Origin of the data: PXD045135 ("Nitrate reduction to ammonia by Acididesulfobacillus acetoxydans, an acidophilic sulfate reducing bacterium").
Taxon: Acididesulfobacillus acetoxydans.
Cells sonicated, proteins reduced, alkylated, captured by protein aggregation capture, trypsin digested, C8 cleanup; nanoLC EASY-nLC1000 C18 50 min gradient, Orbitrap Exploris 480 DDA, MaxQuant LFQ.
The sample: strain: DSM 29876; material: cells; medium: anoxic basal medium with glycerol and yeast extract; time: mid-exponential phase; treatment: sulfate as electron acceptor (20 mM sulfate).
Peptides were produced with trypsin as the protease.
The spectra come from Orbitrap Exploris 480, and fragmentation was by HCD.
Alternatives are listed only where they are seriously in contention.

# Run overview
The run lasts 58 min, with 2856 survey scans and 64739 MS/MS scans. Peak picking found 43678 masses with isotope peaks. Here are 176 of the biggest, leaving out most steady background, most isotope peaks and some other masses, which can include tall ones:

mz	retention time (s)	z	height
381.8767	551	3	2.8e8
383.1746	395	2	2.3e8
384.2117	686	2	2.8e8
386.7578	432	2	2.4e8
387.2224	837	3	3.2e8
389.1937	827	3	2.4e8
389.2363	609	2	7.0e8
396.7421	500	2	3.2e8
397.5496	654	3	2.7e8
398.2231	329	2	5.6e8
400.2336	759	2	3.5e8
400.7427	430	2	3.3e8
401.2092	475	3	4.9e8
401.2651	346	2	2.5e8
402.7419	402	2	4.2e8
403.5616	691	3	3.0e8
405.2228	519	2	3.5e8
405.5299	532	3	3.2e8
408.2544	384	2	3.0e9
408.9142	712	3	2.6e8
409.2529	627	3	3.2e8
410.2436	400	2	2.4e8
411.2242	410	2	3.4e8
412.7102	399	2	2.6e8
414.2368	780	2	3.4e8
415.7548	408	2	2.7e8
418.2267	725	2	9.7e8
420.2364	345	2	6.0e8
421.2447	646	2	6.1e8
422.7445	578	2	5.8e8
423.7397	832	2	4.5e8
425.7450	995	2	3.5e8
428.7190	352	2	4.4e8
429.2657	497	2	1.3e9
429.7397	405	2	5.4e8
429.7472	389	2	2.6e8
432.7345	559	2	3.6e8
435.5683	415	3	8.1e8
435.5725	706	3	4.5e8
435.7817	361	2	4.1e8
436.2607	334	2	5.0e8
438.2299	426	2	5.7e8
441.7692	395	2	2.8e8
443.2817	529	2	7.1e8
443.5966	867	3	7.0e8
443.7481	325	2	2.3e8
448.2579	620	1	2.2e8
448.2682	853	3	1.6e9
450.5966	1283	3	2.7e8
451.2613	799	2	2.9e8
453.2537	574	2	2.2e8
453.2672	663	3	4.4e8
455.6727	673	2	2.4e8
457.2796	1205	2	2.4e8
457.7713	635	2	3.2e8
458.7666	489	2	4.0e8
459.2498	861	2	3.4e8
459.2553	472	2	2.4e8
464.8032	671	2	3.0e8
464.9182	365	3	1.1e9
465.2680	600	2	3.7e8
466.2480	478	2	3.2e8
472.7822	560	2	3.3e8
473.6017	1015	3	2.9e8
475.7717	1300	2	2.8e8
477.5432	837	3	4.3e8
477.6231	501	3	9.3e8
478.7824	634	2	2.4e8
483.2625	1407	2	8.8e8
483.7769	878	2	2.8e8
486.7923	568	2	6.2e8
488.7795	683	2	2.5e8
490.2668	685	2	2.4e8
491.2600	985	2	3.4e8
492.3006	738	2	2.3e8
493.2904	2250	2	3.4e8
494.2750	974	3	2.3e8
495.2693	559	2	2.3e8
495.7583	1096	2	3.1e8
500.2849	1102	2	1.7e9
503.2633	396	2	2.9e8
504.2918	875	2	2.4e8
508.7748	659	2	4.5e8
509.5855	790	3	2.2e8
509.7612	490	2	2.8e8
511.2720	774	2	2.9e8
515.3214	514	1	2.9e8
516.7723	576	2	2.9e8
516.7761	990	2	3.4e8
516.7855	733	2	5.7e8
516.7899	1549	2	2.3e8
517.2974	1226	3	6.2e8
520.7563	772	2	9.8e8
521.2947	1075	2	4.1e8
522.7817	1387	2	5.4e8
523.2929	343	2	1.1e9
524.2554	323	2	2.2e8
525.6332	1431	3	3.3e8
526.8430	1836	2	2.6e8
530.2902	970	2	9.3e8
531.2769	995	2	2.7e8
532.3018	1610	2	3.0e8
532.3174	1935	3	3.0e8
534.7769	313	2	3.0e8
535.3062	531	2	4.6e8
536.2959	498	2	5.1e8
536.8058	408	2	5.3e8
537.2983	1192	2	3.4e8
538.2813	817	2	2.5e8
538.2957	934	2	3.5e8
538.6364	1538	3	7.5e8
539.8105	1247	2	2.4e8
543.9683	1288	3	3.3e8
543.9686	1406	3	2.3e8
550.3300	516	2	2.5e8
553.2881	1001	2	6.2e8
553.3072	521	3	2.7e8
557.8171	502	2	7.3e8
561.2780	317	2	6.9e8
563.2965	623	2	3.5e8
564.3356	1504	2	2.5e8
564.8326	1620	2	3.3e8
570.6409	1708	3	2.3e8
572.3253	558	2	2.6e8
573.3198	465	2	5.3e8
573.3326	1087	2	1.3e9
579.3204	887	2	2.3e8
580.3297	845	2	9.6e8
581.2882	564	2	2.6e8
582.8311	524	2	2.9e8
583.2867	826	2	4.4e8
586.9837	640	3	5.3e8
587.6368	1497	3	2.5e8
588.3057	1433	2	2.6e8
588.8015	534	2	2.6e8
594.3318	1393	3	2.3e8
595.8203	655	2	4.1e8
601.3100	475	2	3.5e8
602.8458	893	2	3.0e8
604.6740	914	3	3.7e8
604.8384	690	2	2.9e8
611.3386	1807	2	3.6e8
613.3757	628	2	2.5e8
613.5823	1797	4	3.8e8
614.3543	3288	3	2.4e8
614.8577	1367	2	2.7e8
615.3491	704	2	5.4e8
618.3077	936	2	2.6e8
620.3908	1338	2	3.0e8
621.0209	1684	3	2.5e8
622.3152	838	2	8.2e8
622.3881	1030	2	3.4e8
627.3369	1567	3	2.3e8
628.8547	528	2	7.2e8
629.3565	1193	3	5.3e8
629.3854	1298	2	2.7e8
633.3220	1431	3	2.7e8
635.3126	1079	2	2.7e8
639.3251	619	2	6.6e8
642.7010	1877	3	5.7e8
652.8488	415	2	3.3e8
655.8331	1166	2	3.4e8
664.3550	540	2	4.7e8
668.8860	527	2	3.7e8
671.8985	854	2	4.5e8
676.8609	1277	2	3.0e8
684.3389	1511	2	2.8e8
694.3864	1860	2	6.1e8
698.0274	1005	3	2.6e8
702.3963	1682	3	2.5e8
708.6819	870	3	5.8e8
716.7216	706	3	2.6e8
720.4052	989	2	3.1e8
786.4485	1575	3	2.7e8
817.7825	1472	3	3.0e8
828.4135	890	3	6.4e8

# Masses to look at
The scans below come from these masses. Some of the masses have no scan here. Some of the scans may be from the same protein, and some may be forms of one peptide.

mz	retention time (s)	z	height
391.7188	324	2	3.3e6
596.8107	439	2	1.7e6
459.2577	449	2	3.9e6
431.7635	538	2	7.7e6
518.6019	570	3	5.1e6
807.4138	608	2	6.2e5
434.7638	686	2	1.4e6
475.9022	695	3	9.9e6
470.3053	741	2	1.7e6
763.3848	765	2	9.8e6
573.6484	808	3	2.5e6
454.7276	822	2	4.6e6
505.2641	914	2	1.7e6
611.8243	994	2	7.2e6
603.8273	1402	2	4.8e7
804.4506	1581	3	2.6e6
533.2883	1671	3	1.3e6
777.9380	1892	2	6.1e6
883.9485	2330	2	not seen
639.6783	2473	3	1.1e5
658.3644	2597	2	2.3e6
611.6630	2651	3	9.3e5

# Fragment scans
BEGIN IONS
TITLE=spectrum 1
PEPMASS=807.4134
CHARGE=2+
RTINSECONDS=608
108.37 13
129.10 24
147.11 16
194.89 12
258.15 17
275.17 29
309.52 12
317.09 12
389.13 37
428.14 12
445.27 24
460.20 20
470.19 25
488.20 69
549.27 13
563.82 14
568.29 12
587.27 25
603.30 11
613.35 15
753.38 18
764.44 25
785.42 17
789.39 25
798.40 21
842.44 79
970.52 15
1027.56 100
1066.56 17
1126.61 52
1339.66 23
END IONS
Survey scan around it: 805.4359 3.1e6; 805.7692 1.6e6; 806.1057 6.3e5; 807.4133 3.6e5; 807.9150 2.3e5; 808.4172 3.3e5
Peak assignments:
147.11 y1
275.17 y2
445.27 y4
785.42 y7
842.44 y8
970.52 y9
1027.56 y10
1126.61 y11
563.82 y11 2+
613.35 y12 2+
389.13 b4
488.20 b5
587.27 b6
1339.66 b14
129.10 y1-H2O
258.15 y2-NH3
470.19 b5-H2O
798.40 parent-H2O 2+
First choice: GSEDVVGKGPQDAVQK
Match probability: 99%
Protein: Acyl-CoA N-acyltransferase (DEACI_0218, A0A8S0WDV5)

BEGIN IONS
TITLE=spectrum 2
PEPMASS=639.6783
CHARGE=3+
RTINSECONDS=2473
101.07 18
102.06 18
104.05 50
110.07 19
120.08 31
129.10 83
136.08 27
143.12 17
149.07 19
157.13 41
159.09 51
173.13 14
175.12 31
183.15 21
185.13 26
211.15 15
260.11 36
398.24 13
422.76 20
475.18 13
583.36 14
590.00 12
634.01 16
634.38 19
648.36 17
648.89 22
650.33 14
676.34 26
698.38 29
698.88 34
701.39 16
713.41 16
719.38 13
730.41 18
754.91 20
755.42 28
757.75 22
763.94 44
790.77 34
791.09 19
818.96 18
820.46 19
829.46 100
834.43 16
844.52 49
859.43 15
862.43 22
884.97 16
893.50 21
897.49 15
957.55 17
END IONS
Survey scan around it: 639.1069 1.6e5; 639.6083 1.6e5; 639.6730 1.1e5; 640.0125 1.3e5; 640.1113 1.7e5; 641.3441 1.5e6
Peak assignments:
175.12 y1
648.89 y12 2+
713.41 y13 2+
763.94 y14 2+
829.46 y15 2+
893.50 y16 2+
260.11 b2
583.36 y5-H2O
820.46 y15-H2O 2+
884.97 y16-NH3 2+
634.01 parent-NH3 3+
101.07 Imm-Q
102.06 Imm-E
104.05 Imm-M
First choice: MQMTEGIANRIAELIAR
Match probability: 90%
Protein: Methyl-accepting chemotaxis protein (MCP) signalling domain (DEACI_0168, A0A8S0Y064)

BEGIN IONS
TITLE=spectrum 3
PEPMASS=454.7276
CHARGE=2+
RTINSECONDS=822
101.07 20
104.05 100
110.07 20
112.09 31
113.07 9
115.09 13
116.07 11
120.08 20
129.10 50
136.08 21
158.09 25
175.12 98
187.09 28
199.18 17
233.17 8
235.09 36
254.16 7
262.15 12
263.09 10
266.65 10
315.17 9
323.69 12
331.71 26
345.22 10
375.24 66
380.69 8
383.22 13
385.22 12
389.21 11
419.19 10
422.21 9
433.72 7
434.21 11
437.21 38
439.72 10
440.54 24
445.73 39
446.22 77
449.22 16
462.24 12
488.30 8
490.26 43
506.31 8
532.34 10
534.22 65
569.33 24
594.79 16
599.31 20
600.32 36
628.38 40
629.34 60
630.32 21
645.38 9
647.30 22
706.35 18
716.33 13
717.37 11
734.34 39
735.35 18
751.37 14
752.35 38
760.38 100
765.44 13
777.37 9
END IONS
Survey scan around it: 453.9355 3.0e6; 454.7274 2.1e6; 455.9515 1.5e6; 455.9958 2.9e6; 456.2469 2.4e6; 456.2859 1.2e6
Peak assignments:
175.12 y1
262.15 y2
375.24 y3
490.26 y4
323.69 y5 2+
389.21 y6 2+
263.09 b2
419.19 b3
534.22 b4
647.30 b5
734.34 b6
158.09 y1-NH3
629.34 y5-NH3
315.17 y5-NH3 2+
760.38 y6-NH3
380.69 y6-NH3 2+
716.33 b6-H2O
235.09 a2
445.73 parent-H2O 2+
446.22 parent-NH3 2+
385.22 int(RDL)
104.05 Imm-M
112.09 Imm-R-NH3
First choice: MMRDLSR
Match probability: 99%
Protein: 3-deoxy-8-phosphooctulonate synthase/3-deoxy-7-phosphoheptulonate synthase (DEACI_2591, A0A8S0WZM3)

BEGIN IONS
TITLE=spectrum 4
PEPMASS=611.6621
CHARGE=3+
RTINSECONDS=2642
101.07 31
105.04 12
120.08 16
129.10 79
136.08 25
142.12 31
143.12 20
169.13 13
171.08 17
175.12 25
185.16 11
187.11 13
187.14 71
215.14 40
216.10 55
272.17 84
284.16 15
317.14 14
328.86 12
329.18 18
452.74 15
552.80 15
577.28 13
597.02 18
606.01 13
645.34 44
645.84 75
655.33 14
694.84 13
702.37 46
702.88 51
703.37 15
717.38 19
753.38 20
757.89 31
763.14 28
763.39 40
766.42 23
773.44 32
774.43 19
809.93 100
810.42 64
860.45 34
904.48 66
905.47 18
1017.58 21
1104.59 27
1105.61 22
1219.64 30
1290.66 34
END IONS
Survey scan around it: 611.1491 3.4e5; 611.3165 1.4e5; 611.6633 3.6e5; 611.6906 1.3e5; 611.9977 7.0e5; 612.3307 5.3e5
Peak assignments:
175.12 y1
272.17 y2
645.34 y5
773.44 y6
904.48 y7
452.74 y7 2+
1017.58 y8
1104.59 y9
552.80 y9 2+
1219.64 y10
1290.66 y11
645.84 y11 2+
702.37 y12 2+
766.42 y13 2+
809.93 y14 2+
860.45 y15 2+
215.14 b2
757.89 y13-NH3 2+
284.16 b3-H2O
187.14 a2
216.10 int(SQ)
101.07 Imm-Q
702.88 y12 2+ 13C
First choice: LTSQIADSIMKMLEPR
Match probability: 99%
Protein: GTP cyclohydrolase 1 (folE, A0A8S0WFR2)

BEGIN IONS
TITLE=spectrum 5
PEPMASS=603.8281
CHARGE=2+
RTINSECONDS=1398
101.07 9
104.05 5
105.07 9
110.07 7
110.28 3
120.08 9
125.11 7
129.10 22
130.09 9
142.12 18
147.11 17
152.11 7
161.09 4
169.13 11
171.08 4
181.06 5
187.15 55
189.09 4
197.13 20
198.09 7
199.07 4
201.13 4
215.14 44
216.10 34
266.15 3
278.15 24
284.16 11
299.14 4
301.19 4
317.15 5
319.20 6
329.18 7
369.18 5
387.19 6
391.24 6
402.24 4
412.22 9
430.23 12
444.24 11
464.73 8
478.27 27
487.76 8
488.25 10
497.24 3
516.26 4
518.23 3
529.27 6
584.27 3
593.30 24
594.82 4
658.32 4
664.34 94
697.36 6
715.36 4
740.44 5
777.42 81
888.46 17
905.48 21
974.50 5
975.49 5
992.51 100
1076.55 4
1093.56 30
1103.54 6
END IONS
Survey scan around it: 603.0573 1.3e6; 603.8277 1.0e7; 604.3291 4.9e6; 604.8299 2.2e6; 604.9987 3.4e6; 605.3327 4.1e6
Compared with scan 4, the neutral mass is about 626.32 Da lighter. Shared peaks include that scan's b2. Shifted by that mass: scan 4's y7 to 278.15 (y2 here), y9 to 478.27 (y4 here), y11 to 664.34 (y6 here).
Peak assignments:
147.11 y1
278.15 y2
391.24 y3
478.27 y4
593.30 y5
664.34 y6
777.42 y7
905.48 y8
992.51 y9
1093.56 y10
215.14 b2
430.23 b4
129.10 y1-H2O
130.09 y1-NH3
888.46 y8-NH3
444.24 y8-H2O 2+
974.50 y9-H2O
975.49 y9-NH3
487.76 y9-H2O 2+
488.25 y9-NH3 2+
197.13 b2-H2O
284.16 b3-H2O
412.22 b4-H2O
187.15 a2
402.24 a4
594.82 parent-H2O 2+
161.09 int(TS-CO)
171.08 int(TS-H2O)
189.09 int(TS)
198.09 int(SQ-H2O)
201.13 int(SI)
216.10 int(SQ)
299.14 int(TSQ-H2O)
317.15 int(TSQ)
329.18 int(SQI)
387.19 int(IADS)
101.07 Imm-Q
104.05 Imm-M
First choice: LTSQIADSIMK
Match probability: 99%
Protein: GTP cyclohydrolase 1 (folE, A0A8S0WFR2)

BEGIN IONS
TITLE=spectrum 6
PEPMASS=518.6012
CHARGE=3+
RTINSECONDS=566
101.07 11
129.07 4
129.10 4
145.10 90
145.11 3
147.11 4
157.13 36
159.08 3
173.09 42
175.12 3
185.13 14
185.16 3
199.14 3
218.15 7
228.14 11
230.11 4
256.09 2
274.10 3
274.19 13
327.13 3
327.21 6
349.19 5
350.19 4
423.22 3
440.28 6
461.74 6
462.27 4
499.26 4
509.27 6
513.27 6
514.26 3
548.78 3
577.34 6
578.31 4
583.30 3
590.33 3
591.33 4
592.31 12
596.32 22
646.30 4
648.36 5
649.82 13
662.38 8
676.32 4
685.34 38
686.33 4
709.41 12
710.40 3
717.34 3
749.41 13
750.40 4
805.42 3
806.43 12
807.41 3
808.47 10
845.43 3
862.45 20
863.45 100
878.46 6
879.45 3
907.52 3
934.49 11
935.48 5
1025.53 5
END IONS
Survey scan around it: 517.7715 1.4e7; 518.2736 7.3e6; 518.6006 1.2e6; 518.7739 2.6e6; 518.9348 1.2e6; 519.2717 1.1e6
Peak assignments:
147.11 y1
577.34 y4
648.36 y5
749.41 y6
878.46 y7
1025.53 y8
513.27 y8 2+
548.78 y9 2+
592.31 y10 2+
649.82 y11 2+
685.34 y12 2+
185.13 b2
676.32 b7
129.10 y1-H2O
583.30 y10-H2O 2+
157.13 a2
256.09 int(ADS-H2O)
274.10 int(ADS)
First choice: ALADSAFETAHHRK
Match probability: 99%
Protein: Selenate reductase, YgfK subunit (DEACI_0297, A0A8S0Y4I8)
Probable second peptide in the scan: GAVVLPHGTGK/2 at m/z 518.30, with b2 129.07, b3 228.14, b4 327.21, y6 596.32, y7 709.41, y8 808.47

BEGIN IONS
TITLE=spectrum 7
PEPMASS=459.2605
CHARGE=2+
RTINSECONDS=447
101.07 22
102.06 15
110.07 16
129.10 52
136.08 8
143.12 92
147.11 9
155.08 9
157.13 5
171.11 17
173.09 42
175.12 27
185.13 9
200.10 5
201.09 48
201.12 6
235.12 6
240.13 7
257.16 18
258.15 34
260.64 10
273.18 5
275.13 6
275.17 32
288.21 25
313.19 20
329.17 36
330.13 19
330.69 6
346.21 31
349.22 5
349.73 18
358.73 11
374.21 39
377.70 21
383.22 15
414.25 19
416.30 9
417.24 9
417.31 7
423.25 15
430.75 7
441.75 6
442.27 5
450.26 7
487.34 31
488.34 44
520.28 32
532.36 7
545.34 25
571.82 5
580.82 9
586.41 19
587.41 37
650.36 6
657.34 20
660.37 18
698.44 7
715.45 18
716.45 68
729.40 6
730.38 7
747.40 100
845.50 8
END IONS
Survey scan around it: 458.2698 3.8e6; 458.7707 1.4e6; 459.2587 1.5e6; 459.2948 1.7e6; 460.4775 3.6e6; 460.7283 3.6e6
Peak assignments:
175.12 y1
288.21 y2
417.24 y3
545.34 y4
273.18 y4 2+
660.37 y5
330.69 y5 2+
747.40 y6
374.21 y6 2+
430.75 y7 2+
171.11 b2
258.15 b3
729.40 y6-H2O
730.38 y6-NH3
240.13 b3-H2O
143.12 a2
450.26 parent-H2O 2+
102.06 Imm-E
First choice: GISDKEIR
Match probability: 99%
Protein: Hexuronate transporter (DEACI_1743, A0A8S0WHB7)
Probable second peptide in the scan: AEEVAKLR/2 at m/z 458.27, with b2 201.09, b3 330.13, y3 416.30, y4 487.34, y5 586.41, y6 715.45

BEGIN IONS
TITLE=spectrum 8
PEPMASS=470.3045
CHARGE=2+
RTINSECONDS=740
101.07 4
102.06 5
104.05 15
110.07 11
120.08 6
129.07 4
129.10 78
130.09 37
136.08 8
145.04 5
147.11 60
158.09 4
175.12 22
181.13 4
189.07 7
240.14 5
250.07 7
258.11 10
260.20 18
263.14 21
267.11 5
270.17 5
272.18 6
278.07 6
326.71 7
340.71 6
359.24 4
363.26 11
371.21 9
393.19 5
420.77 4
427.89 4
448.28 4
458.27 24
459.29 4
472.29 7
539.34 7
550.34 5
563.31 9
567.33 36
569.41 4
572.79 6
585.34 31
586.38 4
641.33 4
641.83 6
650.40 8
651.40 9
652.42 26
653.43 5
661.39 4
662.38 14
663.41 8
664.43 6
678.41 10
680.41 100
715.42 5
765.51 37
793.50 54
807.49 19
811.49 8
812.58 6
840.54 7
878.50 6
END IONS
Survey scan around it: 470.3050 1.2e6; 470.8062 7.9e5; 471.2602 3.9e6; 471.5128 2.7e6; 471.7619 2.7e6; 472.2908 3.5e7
Peak assignments:
147.11 y1
260.20 y2
569.41 y5
363.26 y6 2+
840.54 y7
420.77 y7 2+
371.21 b3
567.33 b5
680.41 b6
340.71 b6 2+
793.50 b7
129.10 y1-H2O
130.09 y1-NH3
539.34 a5
652.42 a6
765.51 a7
First choice: VDRPVLLK
Match probability: 99%
Protein: 3-deoxy-8-phosphooctulonate synthase/3-deoxy-7-phosphoheptulonate synthase (DEACI_2591, A0A8S0WZM3)

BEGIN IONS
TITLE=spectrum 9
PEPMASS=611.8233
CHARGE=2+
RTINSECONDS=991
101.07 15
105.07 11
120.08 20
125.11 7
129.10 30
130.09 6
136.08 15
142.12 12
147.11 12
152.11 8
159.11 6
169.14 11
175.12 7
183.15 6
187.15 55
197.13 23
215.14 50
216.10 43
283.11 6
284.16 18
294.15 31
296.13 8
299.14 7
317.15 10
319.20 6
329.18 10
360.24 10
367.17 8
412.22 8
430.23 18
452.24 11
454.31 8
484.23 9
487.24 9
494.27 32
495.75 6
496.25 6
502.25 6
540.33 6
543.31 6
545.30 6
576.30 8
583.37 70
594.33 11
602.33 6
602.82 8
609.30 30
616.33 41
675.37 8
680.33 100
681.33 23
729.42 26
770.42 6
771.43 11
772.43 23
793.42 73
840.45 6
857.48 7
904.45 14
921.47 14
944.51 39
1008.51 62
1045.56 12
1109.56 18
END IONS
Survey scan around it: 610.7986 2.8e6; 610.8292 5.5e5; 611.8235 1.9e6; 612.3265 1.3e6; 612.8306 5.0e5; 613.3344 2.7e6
Against scan 5, the neutral mass is about 15.99 Da heavier. The peaks in common include that scan's b2 and y1. Shifted by that mass: scan 5's y2 to 294.15, y4 to 494.27, y5 to 609.30, y6 to 680.33, y7 to 793.42.
Peak assignments:
147.11 y1
294.15 y2
494.27 y4
609.30 y5
680.33 y6
793.42 y7
921.47 y8
1008.51 y9
1109.56 y10
215.14 b2
543.31 b5
129.10 y1-H2O
130.09 y1-NH3
616.33 y6-CH4SO
729.42 y7-CH4SO
857.48 y8-CH4SO
904.45 y8-NH3
452.24 y8-H2O 2+
944.51 y9-CH4SO
495.75 y9-H2O 2+
1045.56 y10-CH4SO
197.13 b2-H2O
284.16 b3-H2O
412.22 b4-H2O
187.15 a2
602.82 parent-H2O 2+
216.10 int(SQ)
299.14 int(TSQ-H2O)
317.15 int(TSQ)
329.18 int(SQI)
101.07 Imm-Q
496.25 y9-H2O 2+ 13C
First choice: LTSQIADSIM(ox)K
Match probability: 99%
Protein: GTP cyclohydrolase 1 (folE, A0A8S0WFR2)

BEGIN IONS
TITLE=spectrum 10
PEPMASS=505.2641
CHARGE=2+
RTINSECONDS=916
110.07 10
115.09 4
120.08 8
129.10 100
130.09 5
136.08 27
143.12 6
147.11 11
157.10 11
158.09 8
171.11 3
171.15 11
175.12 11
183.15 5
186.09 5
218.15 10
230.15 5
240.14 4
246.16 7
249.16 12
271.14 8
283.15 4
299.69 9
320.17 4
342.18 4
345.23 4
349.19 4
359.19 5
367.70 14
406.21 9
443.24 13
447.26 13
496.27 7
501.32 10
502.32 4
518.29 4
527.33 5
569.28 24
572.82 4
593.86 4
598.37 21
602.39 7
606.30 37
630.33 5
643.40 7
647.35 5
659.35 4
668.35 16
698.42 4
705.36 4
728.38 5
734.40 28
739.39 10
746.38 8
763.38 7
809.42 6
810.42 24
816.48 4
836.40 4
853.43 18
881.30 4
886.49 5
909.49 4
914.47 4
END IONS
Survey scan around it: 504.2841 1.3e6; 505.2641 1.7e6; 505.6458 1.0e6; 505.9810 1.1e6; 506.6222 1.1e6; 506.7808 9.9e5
Peak assignments:
147.11 y1
218.15 y2
349.19 y3
406.21 y4
569.28 y5
668.35 y6
739.39 y7
853.43 y8
157.10 b2
271.14 b3
342.18 b4
130.09 y1-NH3
836.40 y8-NH3
129.10 a2
136.08 Imm-Y
First choice: GVNAVYGMAK
Match probability: 99%
Protein: Peptidase M20 (DEACI_2438, A0A8S0X5M1)
Probable second peptide in the scan: YRPIESPAPGVVAR/3 at m/z 504.62, with y1 175.12, y2 246.16, b2 320.17, y3 345.23, y6 598.37, b5 659.35, b6 746.38, b8 914.47

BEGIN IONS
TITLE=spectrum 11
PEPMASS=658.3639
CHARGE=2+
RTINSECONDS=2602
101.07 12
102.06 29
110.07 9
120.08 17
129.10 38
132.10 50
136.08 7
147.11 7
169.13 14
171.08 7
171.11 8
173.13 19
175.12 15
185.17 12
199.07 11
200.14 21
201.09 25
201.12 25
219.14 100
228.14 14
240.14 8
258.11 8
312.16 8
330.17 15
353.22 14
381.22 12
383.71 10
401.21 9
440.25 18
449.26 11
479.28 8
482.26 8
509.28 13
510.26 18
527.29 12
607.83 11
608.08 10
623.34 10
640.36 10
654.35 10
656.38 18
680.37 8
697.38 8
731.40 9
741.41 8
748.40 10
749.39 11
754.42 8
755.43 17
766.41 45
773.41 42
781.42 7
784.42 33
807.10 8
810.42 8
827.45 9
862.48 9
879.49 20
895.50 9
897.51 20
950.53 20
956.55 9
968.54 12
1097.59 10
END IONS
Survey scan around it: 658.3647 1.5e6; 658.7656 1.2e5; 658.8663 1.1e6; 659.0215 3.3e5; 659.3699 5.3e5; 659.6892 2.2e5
Peak assignments:
132.10 y1
219.14 y2
228.14 b2
527.29 b5
640.36 b6
697.38 b7
784.42 b8
897.51 b9
968.54 b10
1097.59 b11
201.12 y2-H2O
330.17 y3-H2O
401.21 y4-H2O
381.22 b4-NH3
509.28 b5-H2O
510.26 b5-NH3
623.34 b6-NH3
680.37 b7-NH3
766.41 b8-H2O
879.49 b9-H2O
950.53 b10-H2O
101.07 a1
200.14 a2
171.11 int(GL)
201.09 int(AE)
102.06 Imm-E
First choice: QVGLELGSLAESL
Match probability: 99%
Protein: Methyl-accepting chemotaxis protein (MCP) signalling domain (DEACI_0168, A0A8S0Y064)

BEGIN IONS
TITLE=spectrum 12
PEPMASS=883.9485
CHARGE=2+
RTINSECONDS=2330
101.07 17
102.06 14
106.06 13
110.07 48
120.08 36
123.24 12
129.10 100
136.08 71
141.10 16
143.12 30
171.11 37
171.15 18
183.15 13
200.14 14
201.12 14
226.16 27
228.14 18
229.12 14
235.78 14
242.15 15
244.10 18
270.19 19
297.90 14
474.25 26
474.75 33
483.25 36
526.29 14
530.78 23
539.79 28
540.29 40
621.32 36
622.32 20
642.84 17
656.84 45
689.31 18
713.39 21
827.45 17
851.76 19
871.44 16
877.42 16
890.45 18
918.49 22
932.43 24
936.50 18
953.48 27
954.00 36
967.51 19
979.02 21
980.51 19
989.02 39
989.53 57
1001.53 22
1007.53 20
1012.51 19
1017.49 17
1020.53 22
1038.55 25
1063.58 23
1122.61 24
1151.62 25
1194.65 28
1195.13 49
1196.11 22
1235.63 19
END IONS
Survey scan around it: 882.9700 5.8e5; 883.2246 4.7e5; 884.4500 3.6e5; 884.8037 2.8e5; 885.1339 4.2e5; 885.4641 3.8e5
Peak assignments: none made
First choice: no reliable match

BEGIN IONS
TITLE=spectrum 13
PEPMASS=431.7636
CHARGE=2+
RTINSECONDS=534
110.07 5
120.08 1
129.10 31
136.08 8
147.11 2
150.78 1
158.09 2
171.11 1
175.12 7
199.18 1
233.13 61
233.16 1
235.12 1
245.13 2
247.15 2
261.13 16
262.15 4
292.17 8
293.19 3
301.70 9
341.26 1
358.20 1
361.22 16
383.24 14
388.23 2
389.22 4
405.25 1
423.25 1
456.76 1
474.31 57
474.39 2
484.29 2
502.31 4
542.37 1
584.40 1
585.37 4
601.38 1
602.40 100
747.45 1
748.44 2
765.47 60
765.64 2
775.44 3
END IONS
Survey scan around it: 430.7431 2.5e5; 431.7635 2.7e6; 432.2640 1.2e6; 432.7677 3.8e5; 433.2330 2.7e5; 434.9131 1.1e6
Peak assignments:
175.12 y1
262.15 y2
361.22 y3
474.31 y4
602.40 y5
301.70 y5 2+
765.47 y6
383.24 y6 2+
261.13 b2
389.22 b3
502.31 b4
601.38 b5
158.09 y1-NH3
245.13 y2-NH3
584.40 y5-H2O
585.37 y5-NH3
293.19 y5-NH3 2+
747.45 y6-H2O
748.44 y6-NH3
484.29 b4-H2O
233.13 a2
423.25 parent-NH3 2+
292.17 int(YK)
341.26 int(KLV)
405.25 int(YKL)
136.08 Imm-Y
First choice: PYKLVSR
Match probability: 99%
Protein: 3-deoxy-8-phosphooctulonate synthase/3-deoxy-7-phosphoheptulonate synthase (DEACI_2591, A0A8S0WZM3)

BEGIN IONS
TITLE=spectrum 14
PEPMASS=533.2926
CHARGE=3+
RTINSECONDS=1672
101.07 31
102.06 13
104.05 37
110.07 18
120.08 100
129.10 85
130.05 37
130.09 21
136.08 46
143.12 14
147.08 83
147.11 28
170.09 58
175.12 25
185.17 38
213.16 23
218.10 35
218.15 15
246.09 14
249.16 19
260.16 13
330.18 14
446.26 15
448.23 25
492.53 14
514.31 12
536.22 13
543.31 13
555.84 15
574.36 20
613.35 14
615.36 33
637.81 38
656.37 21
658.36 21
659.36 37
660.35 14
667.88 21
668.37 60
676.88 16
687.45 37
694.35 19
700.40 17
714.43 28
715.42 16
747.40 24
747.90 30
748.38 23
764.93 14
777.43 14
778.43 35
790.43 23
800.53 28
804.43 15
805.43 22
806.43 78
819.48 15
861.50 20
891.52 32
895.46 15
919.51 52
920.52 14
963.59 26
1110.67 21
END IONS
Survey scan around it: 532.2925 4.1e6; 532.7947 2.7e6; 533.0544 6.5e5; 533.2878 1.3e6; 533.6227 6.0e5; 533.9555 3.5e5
Peak assignments:
147.11 y1
218.15 y2
446.26 y4
574.36 y5
687.45 y6
800.53 y7
963.59 y8
1110.67 y9
555.84 y9 2+
676.88 y11 2+
246.09 b2
129.10 y1-H2O
130.09 y1-NH3
667.88 y11-H2O 2+
668.37 y11-NH3 2+
218.10 a2
101.07 Imm-Q
102.06 Imm-E
104.05 Imm-M
120.08 Imm-F
136.08 Imm-Y
First choice: NMQNFYLLKEVAK
Match probability: 90%
Protein: 3-deoxy-8-phosphooctulonate synthase/3-deoxy-7-phosphoheptulonate synthase (DEACI_2591, A0A8S0WZM3)
Probable second peptide in the scan: LGDKIQLVGDDLFVTNPKR/4 at m/z 532.80, with y1 175.12, y4 514.31, y5 615.36, y6 714.43, y7 861.50

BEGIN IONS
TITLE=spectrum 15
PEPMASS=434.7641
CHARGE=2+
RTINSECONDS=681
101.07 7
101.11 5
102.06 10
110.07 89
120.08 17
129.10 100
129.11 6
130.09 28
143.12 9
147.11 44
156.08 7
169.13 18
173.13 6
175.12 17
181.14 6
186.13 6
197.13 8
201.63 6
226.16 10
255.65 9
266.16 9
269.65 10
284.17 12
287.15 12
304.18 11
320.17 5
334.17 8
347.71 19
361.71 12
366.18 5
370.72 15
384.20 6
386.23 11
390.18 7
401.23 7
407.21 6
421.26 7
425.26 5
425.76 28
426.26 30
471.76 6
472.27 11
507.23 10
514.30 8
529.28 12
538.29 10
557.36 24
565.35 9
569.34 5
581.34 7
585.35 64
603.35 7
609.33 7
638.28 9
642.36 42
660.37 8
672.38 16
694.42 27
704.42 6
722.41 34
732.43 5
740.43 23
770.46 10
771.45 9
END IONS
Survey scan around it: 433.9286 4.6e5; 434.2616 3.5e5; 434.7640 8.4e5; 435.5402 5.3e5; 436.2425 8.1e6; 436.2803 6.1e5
Peak assignments:
147.11 y1
284.17 y2
565.35 y5
304.18 b2
401.23 b3
472.27 b4
585.35 b5
722.41 b6
361.71 b6 2+
129.10 y1-H2O
130.09 y1-NH3
266.16 y2-H2O
704.42 y6-NH3
287.15 b2-NH3
557.36 a5
694.42 a6
425.76 parent-H2O 2+
101.11 Imm-K
110.07 Imm-H
120.08 Imm-F
129.11 Imm-R
426.26 parent-H2O 2+ 13C
First choice: FRPALHK
Match probability: 95%
Protein: Selenate reductase, YgfK subunit (DEACI_0297, A0A8S0Y4I8)

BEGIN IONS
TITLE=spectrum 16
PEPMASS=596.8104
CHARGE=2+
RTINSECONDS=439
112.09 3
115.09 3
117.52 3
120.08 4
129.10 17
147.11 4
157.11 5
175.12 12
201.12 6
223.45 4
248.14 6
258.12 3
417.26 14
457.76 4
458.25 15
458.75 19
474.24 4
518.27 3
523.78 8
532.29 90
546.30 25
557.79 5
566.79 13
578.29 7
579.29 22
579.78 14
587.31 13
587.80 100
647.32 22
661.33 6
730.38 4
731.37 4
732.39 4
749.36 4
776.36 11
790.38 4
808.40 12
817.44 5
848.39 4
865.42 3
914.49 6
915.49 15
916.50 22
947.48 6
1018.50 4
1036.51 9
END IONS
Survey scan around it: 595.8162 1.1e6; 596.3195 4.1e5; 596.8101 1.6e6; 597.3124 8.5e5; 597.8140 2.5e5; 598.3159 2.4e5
Peak assignments:
175.12 y1
417.26 y4
546.30 y5
661.33 y6
808.40 y7
532.29 b4
647.32 b5
776.36 b6
1018.50 b9
157.11 y1-H2O
790.38 y7-H2O
947.48 y8-NH3
474.24 y8-NH3 2+
523.78 y9-NH3 2+
201.12 a2
587.80 parent-H2O 2+
112.09 Imm-R-NH3
120.08 Imm-F
First choice: EVRFDEKGGR
Match probability: 99%
Protein: Selenate reductase, YgfK subunit (DEACI_0297, A0A8S0Y4I8)

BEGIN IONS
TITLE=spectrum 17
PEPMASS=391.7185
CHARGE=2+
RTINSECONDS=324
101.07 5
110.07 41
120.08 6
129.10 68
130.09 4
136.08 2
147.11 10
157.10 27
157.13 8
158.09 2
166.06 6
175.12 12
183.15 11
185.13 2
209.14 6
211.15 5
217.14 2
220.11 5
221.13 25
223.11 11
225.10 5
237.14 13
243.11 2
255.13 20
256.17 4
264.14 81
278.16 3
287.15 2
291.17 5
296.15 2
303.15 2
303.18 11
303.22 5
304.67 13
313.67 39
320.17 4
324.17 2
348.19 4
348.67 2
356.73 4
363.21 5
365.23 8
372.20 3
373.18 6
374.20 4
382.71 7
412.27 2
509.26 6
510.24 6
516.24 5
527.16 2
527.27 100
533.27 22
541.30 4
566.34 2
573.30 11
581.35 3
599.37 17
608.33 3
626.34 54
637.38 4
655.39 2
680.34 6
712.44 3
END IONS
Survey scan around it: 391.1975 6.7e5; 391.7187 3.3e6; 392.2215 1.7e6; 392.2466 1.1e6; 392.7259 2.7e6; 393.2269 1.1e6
Peak assignments:
175.12 y1
303.18 y3
527.27 y5
264.14 y5 2+
626.34 y6
313.67 y6 2+
363.21 y7 2+
157.10 b2
256.17 b3
158.09 y1-NH3
372.20 y4-H2O
373.18 y4-NH3
509.26 y5-H2O
510.24 y5-NH3
255.13 y5-H2O 2+
608.33 y6-H2O
304.67 y6-H2O 2+
129.10 a2
382.71 parent-H2O 2+
209.14 int(VH-CO)
225.10 int(HS)
237.14 int(VH)
324.17 int(VHS)
110.07 Imm-H
First choice: GVVHSGAR
Match probability: 98%
Protein: Methyl-accepting chemotaxis protein (MCP) signalling domain (DEACI_0168, A0A8S0Y064)

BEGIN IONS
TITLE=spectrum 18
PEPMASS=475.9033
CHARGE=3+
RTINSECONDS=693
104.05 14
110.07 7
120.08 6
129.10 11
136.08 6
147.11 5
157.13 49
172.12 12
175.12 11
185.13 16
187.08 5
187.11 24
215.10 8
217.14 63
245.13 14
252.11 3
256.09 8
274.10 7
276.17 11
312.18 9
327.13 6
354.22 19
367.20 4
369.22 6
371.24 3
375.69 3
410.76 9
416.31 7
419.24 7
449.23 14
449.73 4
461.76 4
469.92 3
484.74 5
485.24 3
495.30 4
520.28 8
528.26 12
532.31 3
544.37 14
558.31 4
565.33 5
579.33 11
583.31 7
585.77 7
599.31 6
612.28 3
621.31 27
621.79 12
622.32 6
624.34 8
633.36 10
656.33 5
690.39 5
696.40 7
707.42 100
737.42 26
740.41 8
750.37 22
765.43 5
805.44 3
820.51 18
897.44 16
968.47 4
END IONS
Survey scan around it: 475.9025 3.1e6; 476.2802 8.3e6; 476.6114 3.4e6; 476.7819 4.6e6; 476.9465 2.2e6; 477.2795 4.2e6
Against scan 6, this peptide measures about 128.09 Da lighter. The peaks in common include scan 6's b2. Moved by the same mass, divided by the ion's charge: that scan's y4 to 449.23 (y3 here), y5 to 520.28 (y4 here), y7 to 750.37 (y6 here), y8 to 897.44 (y7 here), y9 2+ to 484.74 (y8 2+ here).
Peak assignments:
175.12 y1
312.18 y2
449.23 y3
520.28 y4
750.37 y6
375.69 y6 2+
897.44 y7
968.47 y8
484.74 y8 2+
528.26 y9 2+
585.77 y10 2+
185.13 b2
612.28 y11-H2O 2+
157.13 a2
256.09 int(ADS-H2O)
274.10 int(ADS)
110.07 Imm-H
120.08 Imm-F
First choice: ALADSAFETAHHR
Match probability: 99%
Protein: Selenate reductase, YgfK subunit (DEACI_0297, A0A8S0Y4I8)
Probable second peptide in the scan: KEDPLLVTADKAK/3 at m/z 476.61, with y1 147.11, y5 532.31, b5 583.31, y6 633.36, b6 696.40

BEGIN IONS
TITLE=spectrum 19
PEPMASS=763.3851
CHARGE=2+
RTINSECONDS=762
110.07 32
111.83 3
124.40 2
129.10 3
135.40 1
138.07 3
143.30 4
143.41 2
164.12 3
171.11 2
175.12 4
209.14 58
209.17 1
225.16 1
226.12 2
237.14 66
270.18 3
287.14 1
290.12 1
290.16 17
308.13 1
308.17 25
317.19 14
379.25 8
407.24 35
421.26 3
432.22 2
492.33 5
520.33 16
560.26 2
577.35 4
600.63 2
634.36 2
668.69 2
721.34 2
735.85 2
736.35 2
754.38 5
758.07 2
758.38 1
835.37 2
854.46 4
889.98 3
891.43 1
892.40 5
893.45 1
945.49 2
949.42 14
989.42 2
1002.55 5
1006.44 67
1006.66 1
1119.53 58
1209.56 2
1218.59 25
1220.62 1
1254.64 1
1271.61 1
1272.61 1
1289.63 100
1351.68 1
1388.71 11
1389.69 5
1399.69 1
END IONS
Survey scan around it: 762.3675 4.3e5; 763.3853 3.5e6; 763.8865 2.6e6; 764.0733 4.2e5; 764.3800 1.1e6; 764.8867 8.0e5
Peak assignments:
175.12 y1
317.19 y3
432.22 y4
721.34 y7
835.37 y8
892.40 y9
949.42 y10
1006.44 y11
1119.53 y12
560.26 y12 2+
1218.59 y13
1289.63 y14
1388.71 y15
237.14 b2
308.17 b3
407.24 b4
520.33 b5
577.35 b6
989.42 y11-NH3
1271.61 y14-H2O
1272.61 y14-NH3
290.16 b3-H2O
945.49 b11-H2O
209.14 a2
379.25 a4
492.33 a5
754.38 parent-H2O 2+
171.11 int(VA)
270.18 int(VAV)
110.07 Imm-H
First choice: HVAVIGGGNSAMDAAR
Match probability: 99%
Protein: Selenate reductase, YgfK subunit (DEACI_0297, A0A8S0Y4I8)

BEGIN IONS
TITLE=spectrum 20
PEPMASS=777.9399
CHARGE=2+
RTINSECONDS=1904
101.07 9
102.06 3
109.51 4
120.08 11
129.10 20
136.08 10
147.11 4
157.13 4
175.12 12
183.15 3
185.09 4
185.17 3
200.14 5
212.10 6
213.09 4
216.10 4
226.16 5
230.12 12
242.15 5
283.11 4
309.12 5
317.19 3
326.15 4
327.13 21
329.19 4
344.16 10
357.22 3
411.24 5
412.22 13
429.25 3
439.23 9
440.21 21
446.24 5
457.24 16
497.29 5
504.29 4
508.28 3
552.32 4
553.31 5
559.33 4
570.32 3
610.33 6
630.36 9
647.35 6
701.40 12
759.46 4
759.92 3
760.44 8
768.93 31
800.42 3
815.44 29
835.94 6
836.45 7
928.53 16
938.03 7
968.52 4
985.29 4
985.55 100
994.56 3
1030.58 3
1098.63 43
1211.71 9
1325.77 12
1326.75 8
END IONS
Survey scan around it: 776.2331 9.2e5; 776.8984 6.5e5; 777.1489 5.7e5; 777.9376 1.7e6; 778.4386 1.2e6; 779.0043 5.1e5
Peak assignments:
175.12 y1
317.19 y3
446.24 y4
559.33 y5
630.36 y6
701.40 y7
815.44 y8
928.53 y9
985.55 y10
1098.63 y11
1211.71 y12
1325.77 y13
230.12 b2
344.16 b3
457.24 b4
570.32 b5
968.52 y10-NH3
212.10 b2-H2O
213.09 b2-NH3
326.15 b3-H2O
327.13 b3-NH3
439.23 b4-H2O
440.21 b4-NH3
552.32 b5-H2O
553.31 b5-NH3
610.33 b6-NH3
101.07 a1
429.25 a4
768.93 parent-H2O 2+
216.10 int(TN)
329.19 int(TNL)
102.06 Imm-E
First choice: QTNLLGLNAAIEAAR
Match probability: 99%
Protein: Methyl-accepting chemotaxis protein (MCP) signalling domain (DEACI_0168, A0A8S0Y064)

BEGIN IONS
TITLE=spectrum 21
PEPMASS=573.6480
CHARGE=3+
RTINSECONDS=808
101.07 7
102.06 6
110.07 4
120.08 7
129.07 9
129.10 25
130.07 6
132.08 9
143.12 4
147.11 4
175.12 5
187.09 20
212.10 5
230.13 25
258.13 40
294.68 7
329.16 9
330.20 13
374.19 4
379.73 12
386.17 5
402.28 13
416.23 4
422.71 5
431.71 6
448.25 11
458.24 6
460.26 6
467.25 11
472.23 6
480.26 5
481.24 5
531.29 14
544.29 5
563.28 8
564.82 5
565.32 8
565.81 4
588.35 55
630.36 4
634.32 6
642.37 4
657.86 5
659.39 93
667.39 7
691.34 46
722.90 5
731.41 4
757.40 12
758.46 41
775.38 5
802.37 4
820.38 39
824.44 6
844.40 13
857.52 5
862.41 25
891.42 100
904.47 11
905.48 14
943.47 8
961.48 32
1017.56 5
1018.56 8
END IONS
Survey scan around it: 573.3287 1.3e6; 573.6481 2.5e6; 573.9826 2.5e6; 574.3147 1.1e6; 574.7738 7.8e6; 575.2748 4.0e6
Peak assignments:
147.11 y1
402.28 y3
588.35 y5
294.68 y5 2+
659.39 y6
330.20 y6 2+
758.46 y7
379.73 y7 2+
667.39 y13 2+
731.41 y14 2+
129.07 b2
386.17 b4
775.38 b8
862.41 b9
431.71 b9 2+
961.48 b10
481.24 b10 2+
129.10 y1-H2O
642.37 y6-NH3
630.36 y12-NH3 2+
722.90 y14-NH3 2+
844.40 b9-H2O
422.71 b9-H2O 2+
943.47 b10-H2O
472.23 b10-H2O 2+
101.07 a2
102.06 Imm-E
120.08 Imm-F
First choice: AGEQGKGFSVVAGEVRK
Match probability: 99%
Protein: Methyl-accepting chemotaxis protein (MCP) signalling domain (DEACI_0168, A0A8S0Y064)

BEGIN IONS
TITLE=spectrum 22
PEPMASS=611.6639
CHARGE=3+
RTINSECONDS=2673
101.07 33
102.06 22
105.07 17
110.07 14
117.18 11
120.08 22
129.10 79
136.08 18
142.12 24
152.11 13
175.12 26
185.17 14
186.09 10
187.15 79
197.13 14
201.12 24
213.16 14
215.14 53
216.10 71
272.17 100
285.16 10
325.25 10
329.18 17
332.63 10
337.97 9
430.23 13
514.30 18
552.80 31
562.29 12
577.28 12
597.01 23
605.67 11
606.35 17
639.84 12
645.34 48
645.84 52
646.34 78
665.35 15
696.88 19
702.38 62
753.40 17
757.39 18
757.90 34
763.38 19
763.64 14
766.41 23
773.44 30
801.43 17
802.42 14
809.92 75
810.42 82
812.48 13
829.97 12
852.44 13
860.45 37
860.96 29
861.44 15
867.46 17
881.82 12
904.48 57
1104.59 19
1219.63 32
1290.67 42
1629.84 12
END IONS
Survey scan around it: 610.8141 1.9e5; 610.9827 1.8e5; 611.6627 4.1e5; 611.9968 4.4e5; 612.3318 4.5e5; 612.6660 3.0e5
The same precursor as scan 4. Shared peaks include that scan's y9 2+, y10, y11, y11 2+, y12 2+, y13 2+, y14 2+ and y15 2+.
Peak assignments:
175.12 y1
272.17 y2
514.30 y4
645.34 y5
773.44 y6
904.48 y7
1104.59 y9
552.80 y9 2+
1219.63 y10
1290.67 y11
645.84 y11 2+
702.38 y12 2+
766.41 y13 2+
809.92 y14 2+
860.45 y15 2+
215.14 b2
430.23 b4
757.90 y13-NH3 2+
197.13 b2-H2O
187.15 a2
201.12 int(SI)
216.10 int(SQ)
329.18 int(SQI)
101.07 Imm-Q
102.06 Imm-E
646.34 y11 2+ 13C
810.42 y14 2+ 13C
First choice: LTSQIADSIMKMLEPR
Match probability: 99%
Protein: GTP cyclohydrolase 1 (folE, A0A8S0WFR2)

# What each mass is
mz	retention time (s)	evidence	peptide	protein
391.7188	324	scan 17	GVVHSGAR	Methyl-accepting chemotaxis protein (MCP) signalling domain (A0A8S0Y064)
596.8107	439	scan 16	EVRFDEKGGR	Selenate reductase, YgfK subunit (A0A8S0Y4I8)
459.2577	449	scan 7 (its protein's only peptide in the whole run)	GISDKEIR	Hexuronate transporter (A0A8S0WHB7) (rests on one peptide)
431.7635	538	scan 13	PYKLVSR	3-deoxy-8-phosphooctulonate synthase/3-deoxy-7-phosphoheptulonate synthase (A0A8S0WZM3)
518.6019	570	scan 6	ALADSAFETAHHRK	Selenate reductase, YgfK subunit (A0A8S0Y4I8)
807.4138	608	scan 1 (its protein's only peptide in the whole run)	GSEDVVGKGPQDAVQK	Acyl-CoA N-acyltransferase (A0A8S0WDV5) (rests on one peptide)
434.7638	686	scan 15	FRPALHK	Selenate reductase, YgfK subunit (A0A8S0Y4I8)
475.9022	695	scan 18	ALADSAFETAHHR	Selenate reductase, YgfK subunit (A0A8S0Y4I8)
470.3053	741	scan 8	VDRPVLLK	3-deoxy-8-phosphooctulonate synthase/3-deoxy-7-phosphoheptulonate synthase (A0A8S0WZM3)
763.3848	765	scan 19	HVAVIGGGNSAMDAAR	Selenate reductase, YgfK subunit (A0A8S0Y4I8)
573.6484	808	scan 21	AGEQGKGFSVVAGEVRK	Methyl-accepting chemotaxis protein (MCP) signalling domain (A0A8S0Y064)
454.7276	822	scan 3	MMRDLSR	3-deoxy-8-phosphooctulonate synthase/3-deoxy-7-phosphoheptulonate synthase (A0A8S0WZM3)
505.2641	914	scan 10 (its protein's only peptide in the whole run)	GVNAVYGMAK	Peptidase M20 (A0A8S0X5M1) (rests on one peptide)
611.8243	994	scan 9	LTSQIADSIM(ox)K	folE
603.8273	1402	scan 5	LTSQIADSIMK	folE
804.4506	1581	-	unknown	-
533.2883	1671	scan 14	NMQNFYLLKEVAK	3-deoxy-8-phosphooctulonate synthase/3-deoxy-7-phosphoheptulonate synthase (A0A8S0WZM3)
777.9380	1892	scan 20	QTNLLGLNAAIEAAR	Methyl-accepting chemotaxis protein (MCP) signalling domain (A0A8S0Y064)
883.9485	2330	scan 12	unknown	-
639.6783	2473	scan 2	MQMTEGIANRIAELIAR	Methyl-accepting chemotaxis protein (MCP) signalling domain (A0A8S0Y064)
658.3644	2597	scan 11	QVGLELGSLAESL	Methyl-accepting chemotaxis protein (MCP) signalling domain (A0A8S0Y064)
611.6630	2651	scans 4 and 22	LTSQIADSIMKMLEPR	folE

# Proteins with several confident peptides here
- Scans 2, 11, 17, 20 and 21: 5 peptides of Methyl-accepting chemotaxis protein (MCP) signalling domain (DEACI_0168, A0A8S0Y064). These scans cover residues 1-17, 42-49, 186-217 and 273-285 of its 285 residues.
- Scans 3, 8, 13 and 14: 4 peptides of 3-deoxy-8-phosphooctulonate synthase/3-deoxy-7-phosphoheptulonate synthase (DEACI_2591, A0A8S0WZM3). These scans cover residues 68-74, 187-207 and 322-328 of its 342 residues.
- Scans 4, 5, 9 and 22: 2 peptides of GTP cyclohydrolase 1 (folE, A0A8S0WFR2). These scans cover residues 120-135 of its 188 residues.
- Scans 6, 15, 16, 18 and 19: 5 peptides of Selenate reductase, YgfK subunit (DEACI_0297, A0A8S0Y4I8). These scans cover residues 36-42, 414-427, 688-703 and 1027-1036 of its 1058 residues.